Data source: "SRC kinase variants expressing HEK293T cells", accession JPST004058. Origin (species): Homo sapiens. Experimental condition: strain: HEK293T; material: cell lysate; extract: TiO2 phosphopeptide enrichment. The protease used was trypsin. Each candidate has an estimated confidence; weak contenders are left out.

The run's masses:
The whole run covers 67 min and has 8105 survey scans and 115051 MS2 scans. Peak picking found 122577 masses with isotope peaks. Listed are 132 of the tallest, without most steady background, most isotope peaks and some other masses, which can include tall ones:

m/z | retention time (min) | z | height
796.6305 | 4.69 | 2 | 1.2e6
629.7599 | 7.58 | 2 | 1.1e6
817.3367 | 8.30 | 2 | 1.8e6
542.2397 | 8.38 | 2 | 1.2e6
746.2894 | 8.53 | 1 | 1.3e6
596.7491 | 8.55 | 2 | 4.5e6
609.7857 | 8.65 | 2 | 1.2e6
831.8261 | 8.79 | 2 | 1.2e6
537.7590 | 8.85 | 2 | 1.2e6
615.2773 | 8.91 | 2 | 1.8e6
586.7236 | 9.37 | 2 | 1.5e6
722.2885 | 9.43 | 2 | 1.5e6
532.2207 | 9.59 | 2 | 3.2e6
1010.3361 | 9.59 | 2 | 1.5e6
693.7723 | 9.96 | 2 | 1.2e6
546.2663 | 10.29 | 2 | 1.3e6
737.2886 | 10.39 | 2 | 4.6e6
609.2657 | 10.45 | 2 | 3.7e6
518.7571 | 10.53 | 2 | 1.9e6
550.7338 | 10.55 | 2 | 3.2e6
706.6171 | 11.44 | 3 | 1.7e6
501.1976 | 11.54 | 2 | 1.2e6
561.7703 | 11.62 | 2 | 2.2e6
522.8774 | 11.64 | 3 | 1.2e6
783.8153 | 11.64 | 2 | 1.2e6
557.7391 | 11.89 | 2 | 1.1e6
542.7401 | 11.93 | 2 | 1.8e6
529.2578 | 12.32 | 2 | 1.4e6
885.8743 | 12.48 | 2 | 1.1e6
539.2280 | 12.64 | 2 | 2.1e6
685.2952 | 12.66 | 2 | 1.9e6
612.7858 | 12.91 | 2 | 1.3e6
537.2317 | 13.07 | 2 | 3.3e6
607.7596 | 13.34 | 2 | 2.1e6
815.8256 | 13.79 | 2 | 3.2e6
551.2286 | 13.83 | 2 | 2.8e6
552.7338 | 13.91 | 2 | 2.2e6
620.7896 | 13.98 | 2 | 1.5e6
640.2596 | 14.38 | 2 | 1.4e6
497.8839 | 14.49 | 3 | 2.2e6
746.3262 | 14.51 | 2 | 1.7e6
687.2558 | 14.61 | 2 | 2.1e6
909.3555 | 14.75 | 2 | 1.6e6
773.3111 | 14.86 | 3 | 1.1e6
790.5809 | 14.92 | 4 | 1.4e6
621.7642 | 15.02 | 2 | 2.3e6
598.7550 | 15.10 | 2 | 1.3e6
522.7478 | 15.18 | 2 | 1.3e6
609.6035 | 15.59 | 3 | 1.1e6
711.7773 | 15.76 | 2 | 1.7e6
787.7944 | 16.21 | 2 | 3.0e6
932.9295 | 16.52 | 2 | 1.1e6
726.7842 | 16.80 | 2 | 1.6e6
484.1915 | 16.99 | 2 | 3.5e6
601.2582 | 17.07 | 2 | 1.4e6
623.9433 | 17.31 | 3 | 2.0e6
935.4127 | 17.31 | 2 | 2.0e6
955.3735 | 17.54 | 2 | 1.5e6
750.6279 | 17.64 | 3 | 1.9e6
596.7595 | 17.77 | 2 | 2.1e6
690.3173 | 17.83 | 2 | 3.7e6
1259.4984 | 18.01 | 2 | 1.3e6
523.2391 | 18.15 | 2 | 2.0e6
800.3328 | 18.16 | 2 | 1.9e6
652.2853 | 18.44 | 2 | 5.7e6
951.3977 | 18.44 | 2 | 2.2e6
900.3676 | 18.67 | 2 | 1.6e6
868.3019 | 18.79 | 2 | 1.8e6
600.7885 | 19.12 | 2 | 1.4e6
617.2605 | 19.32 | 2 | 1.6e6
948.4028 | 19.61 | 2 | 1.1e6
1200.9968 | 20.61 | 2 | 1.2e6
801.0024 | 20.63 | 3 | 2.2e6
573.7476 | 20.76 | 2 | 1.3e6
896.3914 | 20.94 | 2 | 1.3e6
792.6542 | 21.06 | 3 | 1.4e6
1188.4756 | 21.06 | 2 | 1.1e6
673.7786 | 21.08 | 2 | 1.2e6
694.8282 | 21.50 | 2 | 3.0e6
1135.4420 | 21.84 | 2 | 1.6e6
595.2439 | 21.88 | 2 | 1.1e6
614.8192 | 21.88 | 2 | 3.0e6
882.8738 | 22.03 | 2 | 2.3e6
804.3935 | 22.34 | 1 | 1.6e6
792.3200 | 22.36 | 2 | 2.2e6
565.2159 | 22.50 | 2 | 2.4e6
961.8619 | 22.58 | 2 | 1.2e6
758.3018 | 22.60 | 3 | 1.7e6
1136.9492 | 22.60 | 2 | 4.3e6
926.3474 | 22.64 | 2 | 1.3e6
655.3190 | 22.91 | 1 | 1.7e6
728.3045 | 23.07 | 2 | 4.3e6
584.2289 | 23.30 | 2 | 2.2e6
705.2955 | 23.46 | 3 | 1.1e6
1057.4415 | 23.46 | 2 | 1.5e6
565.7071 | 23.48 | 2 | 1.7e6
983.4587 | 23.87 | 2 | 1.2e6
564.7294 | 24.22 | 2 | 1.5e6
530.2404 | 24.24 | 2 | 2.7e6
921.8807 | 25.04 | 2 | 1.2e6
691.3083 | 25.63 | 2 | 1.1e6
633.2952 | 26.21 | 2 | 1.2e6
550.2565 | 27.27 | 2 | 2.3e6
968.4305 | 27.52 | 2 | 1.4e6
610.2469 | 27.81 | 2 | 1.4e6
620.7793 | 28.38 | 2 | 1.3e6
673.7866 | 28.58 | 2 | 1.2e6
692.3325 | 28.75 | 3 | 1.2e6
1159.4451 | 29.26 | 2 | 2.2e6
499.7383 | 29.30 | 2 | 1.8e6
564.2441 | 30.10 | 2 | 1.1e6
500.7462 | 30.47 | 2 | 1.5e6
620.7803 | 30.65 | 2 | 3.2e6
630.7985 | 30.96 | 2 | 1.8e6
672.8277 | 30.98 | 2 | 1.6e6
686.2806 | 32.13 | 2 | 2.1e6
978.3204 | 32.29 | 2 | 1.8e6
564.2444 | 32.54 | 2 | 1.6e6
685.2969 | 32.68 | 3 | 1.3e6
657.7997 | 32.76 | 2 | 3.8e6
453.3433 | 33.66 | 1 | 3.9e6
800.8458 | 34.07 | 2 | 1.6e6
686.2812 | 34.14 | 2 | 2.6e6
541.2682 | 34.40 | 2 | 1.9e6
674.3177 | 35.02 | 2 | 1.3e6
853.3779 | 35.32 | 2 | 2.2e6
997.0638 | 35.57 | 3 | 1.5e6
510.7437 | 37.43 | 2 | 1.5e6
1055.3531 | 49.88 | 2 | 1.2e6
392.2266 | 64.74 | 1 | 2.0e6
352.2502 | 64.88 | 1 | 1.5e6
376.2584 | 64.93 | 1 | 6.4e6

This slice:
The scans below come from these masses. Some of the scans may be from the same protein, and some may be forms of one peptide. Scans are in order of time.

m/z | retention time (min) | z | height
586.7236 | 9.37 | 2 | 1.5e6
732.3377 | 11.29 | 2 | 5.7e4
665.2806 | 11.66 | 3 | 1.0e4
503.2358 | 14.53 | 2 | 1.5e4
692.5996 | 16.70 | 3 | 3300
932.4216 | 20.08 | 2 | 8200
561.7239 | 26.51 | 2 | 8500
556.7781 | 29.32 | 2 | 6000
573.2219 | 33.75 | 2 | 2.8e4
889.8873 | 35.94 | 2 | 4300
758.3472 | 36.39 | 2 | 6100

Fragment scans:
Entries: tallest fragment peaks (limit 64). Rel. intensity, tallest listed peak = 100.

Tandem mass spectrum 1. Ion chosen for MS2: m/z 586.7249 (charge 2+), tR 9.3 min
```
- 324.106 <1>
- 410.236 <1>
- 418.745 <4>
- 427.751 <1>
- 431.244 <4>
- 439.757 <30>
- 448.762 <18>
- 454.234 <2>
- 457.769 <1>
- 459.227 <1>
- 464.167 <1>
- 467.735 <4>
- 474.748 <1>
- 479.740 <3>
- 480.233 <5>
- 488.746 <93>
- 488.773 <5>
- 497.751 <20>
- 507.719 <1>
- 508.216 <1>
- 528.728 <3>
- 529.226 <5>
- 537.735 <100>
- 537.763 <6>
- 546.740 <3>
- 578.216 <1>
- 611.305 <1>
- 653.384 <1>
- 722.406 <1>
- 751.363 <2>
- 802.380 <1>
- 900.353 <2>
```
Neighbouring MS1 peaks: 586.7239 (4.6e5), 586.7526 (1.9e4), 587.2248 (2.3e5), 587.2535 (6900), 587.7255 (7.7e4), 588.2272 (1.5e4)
Peaks accounted for: no assignments
ID: unassigned

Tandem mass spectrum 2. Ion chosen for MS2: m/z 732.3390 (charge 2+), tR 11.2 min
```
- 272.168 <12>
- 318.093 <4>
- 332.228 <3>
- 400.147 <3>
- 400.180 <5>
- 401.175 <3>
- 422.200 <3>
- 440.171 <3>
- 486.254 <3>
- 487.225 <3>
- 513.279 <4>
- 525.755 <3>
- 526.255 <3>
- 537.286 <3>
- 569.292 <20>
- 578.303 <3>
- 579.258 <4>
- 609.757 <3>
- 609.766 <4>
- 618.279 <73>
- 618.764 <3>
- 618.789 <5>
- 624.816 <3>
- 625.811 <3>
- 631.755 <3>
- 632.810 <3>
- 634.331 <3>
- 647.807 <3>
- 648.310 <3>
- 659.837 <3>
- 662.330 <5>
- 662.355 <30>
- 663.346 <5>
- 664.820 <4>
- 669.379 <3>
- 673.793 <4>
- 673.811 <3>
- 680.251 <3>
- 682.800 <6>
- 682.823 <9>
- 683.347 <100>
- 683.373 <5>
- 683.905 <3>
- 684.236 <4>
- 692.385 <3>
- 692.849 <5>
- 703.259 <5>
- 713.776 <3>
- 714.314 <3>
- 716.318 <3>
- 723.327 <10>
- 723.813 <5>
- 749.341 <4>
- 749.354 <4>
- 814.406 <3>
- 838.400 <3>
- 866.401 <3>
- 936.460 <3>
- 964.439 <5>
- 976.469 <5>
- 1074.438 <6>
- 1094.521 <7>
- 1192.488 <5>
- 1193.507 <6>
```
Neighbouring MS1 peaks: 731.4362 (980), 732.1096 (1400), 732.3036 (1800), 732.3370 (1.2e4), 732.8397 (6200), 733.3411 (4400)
Peaks accounted for:
272.168	y2 +PR
749.341	y6
964.439	y8 +QS
618.279	y11²⁺ +PSS
682.800	y12²⁺ +E
1192.488	b11
569.292	y11-H3PO4²⁺
609.766	y11-NH3²⁺
673.793	y12-H2O²⁺
1094.521	b11-H3PO4
683.347	precursor-H3PO4²⁺
723.327	precursor-H2O²⁺
723.813	precursor-NH3²⁺
400.180	PSSQ internal
ID: VEPSSQSPGRS(ph)PR, 0.55; alternatively VEPSSQS(ph)PGRSPR, 0.25; alternatively VEPS(ph)SQSPGRSPR, 0.05
The site of the modification is ambiguous.
Source protein: ELKS/Rab6-interacting/CAST family member 1 (ERC1, Q8IUD2)

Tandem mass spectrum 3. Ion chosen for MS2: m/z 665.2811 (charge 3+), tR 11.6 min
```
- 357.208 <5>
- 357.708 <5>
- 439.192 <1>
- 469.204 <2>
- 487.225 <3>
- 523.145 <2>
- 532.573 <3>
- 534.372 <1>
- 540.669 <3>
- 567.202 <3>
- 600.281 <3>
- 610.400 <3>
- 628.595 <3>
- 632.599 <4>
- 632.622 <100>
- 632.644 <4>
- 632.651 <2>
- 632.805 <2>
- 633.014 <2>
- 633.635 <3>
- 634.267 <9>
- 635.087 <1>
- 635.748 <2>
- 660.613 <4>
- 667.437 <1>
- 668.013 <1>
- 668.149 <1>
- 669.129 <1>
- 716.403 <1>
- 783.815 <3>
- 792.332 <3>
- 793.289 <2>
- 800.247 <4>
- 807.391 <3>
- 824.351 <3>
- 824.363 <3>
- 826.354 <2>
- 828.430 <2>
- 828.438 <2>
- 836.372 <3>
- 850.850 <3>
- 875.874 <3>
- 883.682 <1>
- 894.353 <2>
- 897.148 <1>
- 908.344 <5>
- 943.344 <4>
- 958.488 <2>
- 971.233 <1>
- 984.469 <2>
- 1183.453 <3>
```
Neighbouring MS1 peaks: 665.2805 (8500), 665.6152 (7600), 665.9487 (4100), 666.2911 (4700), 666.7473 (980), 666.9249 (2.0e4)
Peaks accounted for:
357.208	y6²⁺
828.430	y7 +D
567.202	b4
793.289	b6 +PE
824.351	b7-H3PO4
1183.453	b10-H3PO4
632.622	precursor-H3PO4³⁺
ID: S(ph)RENPEEDEDQRNPAK, 0.90
Source protein: Sterol O-acyltransferase 1 (SOAT1, P35610)

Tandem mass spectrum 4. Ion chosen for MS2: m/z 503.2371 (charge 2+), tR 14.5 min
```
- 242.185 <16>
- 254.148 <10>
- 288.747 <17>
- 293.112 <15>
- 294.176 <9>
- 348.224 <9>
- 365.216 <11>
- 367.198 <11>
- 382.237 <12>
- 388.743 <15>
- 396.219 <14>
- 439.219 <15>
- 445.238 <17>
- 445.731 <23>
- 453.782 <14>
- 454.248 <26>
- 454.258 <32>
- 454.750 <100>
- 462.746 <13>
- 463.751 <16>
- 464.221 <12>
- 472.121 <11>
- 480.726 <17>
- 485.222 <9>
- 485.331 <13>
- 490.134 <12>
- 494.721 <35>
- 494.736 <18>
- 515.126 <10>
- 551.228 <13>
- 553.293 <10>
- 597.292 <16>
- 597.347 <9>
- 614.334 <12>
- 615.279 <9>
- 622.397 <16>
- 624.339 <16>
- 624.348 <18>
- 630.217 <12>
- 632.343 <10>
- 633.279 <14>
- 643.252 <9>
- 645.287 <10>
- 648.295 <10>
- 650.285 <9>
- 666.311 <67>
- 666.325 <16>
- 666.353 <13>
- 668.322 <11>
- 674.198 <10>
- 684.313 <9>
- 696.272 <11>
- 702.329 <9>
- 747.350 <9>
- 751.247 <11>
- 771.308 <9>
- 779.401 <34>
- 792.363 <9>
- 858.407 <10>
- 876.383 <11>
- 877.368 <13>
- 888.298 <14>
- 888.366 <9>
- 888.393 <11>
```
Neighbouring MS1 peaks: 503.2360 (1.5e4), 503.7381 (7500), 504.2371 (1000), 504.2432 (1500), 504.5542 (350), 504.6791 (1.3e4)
Peaks accounted for:
439.219	y3 +YEK
597.292	y5 +AS
877.368	y7 +LS(ph)
242.185	b2 +KL
666.311	y6-H3PO4
779.401	y7-H3PO4
382.237	b4-H3PO4
632.343	b6-H3PO4
454.248	precursor-H3PO4²⁺
494.721	precursor-NH3²⁺
ID: KLS(ph)ASYEK, 0.80; alternatively KLSAS(ph)YEK, 0.20
The site of the modification is ambiguous.
Source protein: F-box/WD repeat-containing protein 1A (BTRC, Q9Y297)

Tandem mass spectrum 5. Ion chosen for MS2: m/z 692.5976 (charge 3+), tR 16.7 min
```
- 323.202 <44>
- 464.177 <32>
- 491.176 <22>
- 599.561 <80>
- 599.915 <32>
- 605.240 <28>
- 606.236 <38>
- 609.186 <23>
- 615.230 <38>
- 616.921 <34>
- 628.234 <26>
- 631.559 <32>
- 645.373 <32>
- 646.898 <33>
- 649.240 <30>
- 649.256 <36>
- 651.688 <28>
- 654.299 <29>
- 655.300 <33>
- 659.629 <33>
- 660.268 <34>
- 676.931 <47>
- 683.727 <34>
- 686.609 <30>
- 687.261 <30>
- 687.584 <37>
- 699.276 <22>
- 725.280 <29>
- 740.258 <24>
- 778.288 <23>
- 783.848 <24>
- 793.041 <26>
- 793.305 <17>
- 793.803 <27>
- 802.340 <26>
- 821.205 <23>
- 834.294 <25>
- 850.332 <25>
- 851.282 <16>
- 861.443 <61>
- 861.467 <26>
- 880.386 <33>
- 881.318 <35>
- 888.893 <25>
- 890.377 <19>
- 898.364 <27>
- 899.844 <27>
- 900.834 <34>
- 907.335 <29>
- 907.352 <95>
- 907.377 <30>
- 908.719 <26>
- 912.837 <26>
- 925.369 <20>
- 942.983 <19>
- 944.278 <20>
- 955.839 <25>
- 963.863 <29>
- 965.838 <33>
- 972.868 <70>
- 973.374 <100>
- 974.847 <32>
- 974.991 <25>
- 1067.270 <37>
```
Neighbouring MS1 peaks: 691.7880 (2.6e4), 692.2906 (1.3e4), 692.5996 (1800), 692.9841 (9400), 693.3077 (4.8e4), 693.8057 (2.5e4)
Peaks accounted for:
645.373	y5
861.443	y7 +SE
793.305	y11²⁺
850.332	y13²⁺ +GG
907.352	y14²⁺ +N
605.240	y14³⁺
972.868	y15²⁺ +M
491.176	b5
628.234	b6 +H
651.688	b10²⁺
851.282	b13²⁺ +ENR
963.863	y15-H2O²⁺
793.803	y11²⁺ M+1
973.374	y15²⁺ M+1
ID: MMNGGHY(ph)TY(ph)SENRVEK, 0.98
Source protein: Parkinson disease protein 7 (PARK7, Q99497)

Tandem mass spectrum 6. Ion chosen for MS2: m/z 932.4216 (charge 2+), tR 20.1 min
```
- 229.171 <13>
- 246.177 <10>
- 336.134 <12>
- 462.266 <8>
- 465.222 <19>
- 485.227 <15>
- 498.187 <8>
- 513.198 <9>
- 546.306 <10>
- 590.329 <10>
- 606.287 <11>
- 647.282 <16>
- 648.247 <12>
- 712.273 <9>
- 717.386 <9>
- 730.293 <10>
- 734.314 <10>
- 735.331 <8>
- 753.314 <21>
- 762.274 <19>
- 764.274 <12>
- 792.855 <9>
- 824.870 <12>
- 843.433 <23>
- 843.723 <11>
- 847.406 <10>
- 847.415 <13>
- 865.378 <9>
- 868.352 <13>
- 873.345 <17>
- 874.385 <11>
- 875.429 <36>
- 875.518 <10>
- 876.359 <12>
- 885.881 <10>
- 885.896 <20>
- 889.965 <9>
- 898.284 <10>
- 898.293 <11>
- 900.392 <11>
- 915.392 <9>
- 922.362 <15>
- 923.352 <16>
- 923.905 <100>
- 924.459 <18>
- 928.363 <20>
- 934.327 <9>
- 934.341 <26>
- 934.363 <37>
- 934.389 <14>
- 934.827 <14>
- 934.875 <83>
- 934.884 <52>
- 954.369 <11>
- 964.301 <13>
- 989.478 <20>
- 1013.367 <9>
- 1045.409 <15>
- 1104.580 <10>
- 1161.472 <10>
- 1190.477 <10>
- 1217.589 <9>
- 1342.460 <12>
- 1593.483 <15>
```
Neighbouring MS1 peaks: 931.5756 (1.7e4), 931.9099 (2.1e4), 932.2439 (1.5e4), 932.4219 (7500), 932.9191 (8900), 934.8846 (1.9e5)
Peaks accounted for:
462.266	y4
590.329	y5 +Q
875.429	y8 +GNN
989.478	y9 +N
1217.589	y11 +DL
824.870	y15²⁺
762.274	b7
923.905	precursor-NH3²⁺
ID: SQGDMQDLNGNNQSVTR, 0.90
Source protein: Signal transducer and activator of transcription 3 (STAT3, P40763)

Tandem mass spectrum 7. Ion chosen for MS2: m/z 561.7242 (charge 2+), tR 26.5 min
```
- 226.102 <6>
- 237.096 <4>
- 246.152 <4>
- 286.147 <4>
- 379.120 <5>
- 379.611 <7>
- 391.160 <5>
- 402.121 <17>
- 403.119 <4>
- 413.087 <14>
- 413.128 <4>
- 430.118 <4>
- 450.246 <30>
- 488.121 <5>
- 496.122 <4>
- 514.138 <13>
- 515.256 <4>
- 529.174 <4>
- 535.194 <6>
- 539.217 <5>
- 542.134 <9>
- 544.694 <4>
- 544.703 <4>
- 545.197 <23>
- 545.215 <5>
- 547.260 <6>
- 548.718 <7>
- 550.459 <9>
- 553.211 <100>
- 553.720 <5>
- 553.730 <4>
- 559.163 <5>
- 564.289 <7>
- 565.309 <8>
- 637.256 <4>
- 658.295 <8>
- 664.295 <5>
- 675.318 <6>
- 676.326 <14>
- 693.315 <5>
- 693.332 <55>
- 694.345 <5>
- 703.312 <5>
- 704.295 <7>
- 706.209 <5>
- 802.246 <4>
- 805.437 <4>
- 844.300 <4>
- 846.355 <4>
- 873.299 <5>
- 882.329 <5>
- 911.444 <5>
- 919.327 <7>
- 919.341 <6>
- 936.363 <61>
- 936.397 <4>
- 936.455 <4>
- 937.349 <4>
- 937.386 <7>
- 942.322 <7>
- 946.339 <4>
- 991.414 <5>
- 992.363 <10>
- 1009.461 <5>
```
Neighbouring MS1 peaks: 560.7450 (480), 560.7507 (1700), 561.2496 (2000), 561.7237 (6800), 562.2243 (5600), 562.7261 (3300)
Peaks accounted for:
450.246	y3 +FQR
564.289	y4 +N
693.332	y5 +E
936.363	y6 +Y(ph)
430.118	b2 +WY(ph)
559.163	b3 +E
547.260	y4-NH3
675.318	y5-H2O
919.341	y6-NH3
402.121	a2
553.211	precursor-NH3²⁺
391.160	ENF internal
ID: WY(ph)ENFQR, 0.99
Source protein: Protein Hikeshi (HIKESHI, Q53FT3)

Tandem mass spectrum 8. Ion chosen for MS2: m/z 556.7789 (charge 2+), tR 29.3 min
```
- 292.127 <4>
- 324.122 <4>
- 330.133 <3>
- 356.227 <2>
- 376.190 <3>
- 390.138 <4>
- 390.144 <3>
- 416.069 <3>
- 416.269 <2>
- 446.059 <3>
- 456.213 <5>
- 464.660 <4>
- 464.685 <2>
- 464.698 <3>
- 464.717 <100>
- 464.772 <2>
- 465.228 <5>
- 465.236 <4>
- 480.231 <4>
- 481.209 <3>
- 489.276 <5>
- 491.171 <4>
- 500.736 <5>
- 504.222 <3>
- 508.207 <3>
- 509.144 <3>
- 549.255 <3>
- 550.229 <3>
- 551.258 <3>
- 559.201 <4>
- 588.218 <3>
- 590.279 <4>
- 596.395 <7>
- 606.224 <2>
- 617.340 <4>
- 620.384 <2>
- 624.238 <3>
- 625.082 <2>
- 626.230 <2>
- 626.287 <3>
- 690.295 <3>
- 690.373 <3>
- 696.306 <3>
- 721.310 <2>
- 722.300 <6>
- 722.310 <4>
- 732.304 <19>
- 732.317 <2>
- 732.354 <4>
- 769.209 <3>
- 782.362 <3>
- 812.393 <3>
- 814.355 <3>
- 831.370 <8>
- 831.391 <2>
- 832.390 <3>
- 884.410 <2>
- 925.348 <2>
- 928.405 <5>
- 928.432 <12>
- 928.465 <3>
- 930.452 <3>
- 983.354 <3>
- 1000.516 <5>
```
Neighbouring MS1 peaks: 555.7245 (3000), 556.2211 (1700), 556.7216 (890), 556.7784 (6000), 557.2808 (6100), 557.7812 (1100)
Peaks accounted for:
376.190	y3 +SNR
489.276	y4 +L
732.304	y5 +Y(ph)
831.370	y6 +V
928.432	y7 +P
464.717	y7²⁺
814.355	y6-NH3
ID: LAPVY(ph)LSNR, 0.99
Source protein: DNA-directed RNA polymerase III subunit RPC1 (POLR3A, O14802)

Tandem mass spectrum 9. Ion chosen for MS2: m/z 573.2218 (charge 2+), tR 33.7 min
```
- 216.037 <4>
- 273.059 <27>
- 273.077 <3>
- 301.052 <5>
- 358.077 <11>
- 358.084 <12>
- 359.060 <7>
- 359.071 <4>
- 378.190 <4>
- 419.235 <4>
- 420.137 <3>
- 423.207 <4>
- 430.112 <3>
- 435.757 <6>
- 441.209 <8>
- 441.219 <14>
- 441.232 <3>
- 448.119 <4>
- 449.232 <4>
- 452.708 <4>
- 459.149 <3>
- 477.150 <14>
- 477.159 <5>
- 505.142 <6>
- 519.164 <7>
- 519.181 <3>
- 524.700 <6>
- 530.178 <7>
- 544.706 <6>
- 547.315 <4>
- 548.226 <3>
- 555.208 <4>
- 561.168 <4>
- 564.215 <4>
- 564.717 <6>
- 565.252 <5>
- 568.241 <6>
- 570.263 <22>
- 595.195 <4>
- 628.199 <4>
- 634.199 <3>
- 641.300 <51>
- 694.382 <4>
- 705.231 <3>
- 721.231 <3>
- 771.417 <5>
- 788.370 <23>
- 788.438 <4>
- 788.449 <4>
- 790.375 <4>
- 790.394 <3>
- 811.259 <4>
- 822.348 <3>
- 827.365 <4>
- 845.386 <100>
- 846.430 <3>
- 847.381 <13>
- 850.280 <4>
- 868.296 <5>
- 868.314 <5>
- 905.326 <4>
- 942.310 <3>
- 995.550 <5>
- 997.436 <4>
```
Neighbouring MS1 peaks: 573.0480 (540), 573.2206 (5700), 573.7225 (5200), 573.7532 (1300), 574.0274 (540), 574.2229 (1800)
Peaks accounted for:
441.219	y3 +YMK
570.263	y4 +E
641.300	y5 +A
788.370	y6 +F
845.386	y7 +G
544.706	y8²⁺ +Y(ph)
358.077	b3 +GY(ph)G
505.142	b4 +F
705.231	b6 +AE
868.296	b7 +Y
423.207	y3-H2O
827.365	y7-H2O
850.280	b7-H2O
273.059	a2
477.159	a4
564.215	precursor-H2O²⁺
564.717	precursor-NH3²⁺
519.164	Y(ph)GFA internal
ID: GY(ph)GFAEYMK, 0.99
Source protein: Ribonucleoprotein PTB-binding 1 (RAVER1, Q8IY67)

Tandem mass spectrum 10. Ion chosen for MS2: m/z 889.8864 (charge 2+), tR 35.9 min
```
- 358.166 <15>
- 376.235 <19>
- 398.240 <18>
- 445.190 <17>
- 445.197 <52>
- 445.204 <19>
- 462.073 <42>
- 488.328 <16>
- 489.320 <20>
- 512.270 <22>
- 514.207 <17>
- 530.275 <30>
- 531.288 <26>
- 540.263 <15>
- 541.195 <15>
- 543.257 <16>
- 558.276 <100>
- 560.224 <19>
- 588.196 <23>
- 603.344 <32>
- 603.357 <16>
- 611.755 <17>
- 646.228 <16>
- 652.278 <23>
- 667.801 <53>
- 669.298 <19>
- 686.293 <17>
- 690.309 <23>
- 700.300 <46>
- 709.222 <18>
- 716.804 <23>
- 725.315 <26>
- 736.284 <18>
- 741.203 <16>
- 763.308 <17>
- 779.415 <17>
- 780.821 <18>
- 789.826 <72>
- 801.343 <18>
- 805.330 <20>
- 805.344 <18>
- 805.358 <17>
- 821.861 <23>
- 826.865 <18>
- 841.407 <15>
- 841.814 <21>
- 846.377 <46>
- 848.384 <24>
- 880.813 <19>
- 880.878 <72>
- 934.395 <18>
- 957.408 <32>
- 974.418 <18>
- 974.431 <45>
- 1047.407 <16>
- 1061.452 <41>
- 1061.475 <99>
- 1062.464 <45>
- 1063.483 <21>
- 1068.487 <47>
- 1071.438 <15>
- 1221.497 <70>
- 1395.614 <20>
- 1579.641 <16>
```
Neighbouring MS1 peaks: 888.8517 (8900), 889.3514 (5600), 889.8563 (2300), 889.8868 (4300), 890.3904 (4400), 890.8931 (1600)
Peaks accounted for:
488.328	y4
603.344	y5 +D
846.377	y6 +Y(ph)
974.431	y7 +Q
1061.475	y8 +S
1221.497	y9 +C(cam)
667.801	y10²⁺ +L
725.315	y11²⁺ +D
789.826	y12²⁺ +E
445.190	b4
558.276	b5 +L
805.344	b7 +C(cam)S
957.408	y7-NH3
716.804	y11-NH3²⁺
780.821	y12-H2O²⁺
540.263	b5-H2O
700.300	b6-H2O
880.878	precursor-H2O²⁺
ID: SLEDLC(cam)SQY(ph)DLTVR, 0.99
Source protein: DNA-directed RNA polymerase III subunit RPC1 (POLR3A, O14802)

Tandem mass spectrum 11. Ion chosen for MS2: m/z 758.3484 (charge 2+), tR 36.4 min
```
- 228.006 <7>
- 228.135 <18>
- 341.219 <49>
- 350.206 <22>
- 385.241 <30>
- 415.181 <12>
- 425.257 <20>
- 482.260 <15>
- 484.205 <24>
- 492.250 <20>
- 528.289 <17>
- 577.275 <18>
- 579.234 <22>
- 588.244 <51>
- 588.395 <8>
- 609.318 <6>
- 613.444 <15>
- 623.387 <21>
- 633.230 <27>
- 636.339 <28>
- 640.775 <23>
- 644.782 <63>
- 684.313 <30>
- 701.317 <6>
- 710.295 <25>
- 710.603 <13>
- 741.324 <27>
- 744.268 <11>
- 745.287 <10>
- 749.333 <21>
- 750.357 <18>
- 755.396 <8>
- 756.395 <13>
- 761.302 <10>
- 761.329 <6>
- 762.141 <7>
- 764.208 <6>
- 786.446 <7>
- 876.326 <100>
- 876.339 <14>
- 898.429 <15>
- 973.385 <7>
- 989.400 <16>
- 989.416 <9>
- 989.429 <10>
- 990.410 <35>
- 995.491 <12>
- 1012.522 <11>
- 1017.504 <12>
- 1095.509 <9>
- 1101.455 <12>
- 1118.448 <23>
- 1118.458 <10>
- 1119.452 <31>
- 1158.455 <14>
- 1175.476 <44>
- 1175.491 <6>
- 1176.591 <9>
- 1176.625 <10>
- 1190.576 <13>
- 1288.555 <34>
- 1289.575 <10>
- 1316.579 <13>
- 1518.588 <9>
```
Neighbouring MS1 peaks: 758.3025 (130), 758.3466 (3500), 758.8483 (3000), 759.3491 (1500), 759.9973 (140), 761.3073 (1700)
Peaks accounted for:
633.230	y4
761.302	y5 +Q
876.326	y6 +D
989.416	y7 +I
1118.448	y8 +E
1175.476	y9 +G
588.244	y9²⁺
1288.555	y10 +L
644.782	y10²⁺
701.317	y11²⁺ +L
228.135	b2 +NL
341.219	b3 +L
755.396	b7
744.268	y5-NH3
1158.455	y9-NH3
579.234	y9-H2O²⁺
749.333	precursor-H2O²⁺
415.181	GEID internal
1119.452	y8 M+1
ID: NLLGEIDQQY(ph)SR, 0.95; alternatively NLLGEIDQQYS(ph)R, 0.05
The site of the modification is ambiguous.
Source protein: Signal transducer and activator of transcription 3 (STAT3, P40763)

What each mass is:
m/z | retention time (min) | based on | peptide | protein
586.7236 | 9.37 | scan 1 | no label | -
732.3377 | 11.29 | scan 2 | VEPSSQSPGRS(ph)PR (site uncertain) | ERC1
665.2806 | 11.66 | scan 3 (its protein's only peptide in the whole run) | S(ph)RENPEEDEDQRNPAK | SOAT1 (rests on one peptide)
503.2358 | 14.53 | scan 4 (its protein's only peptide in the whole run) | KLS(ph)ASYEK (site uncertain) | BTRC (rests on one peptide)
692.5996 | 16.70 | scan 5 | MMNGGHY(ph)TY(ph)SENRVEK | PARK7
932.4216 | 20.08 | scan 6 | SQGDMQDLNGNNQSVTR | STAT3
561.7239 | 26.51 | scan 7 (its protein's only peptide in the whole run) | WY(ph)ENFQR | HIKESHI (rests on one peptide)
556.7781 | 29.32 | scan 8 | LAPVY(ph)LSNR | POLR3A
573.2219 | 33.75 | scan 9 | GY(ph)GFAEYMK | RAVER1
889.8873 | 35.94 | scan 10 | SLEDLC(cam)SQY(ph)DLTVR | POLR3A
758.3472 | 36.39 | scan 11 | NLLGEIDQQY(ph)SR (site uncertain) | STAT3

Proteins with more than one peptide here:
- Scans 6 and 11: 2 peptides of Signal transducer and activator of transcription 3 (STAT3, P40763). These scans cover residues 59-70 and 181-197 of its 770 residues.
- Scans 8 and 10: 2 peptides of DNA-directed RNA polymerase III subunit RPC1 (POLR3A, O14802). These scans cover residues 686-694 and 878-891 of its 1390 residues.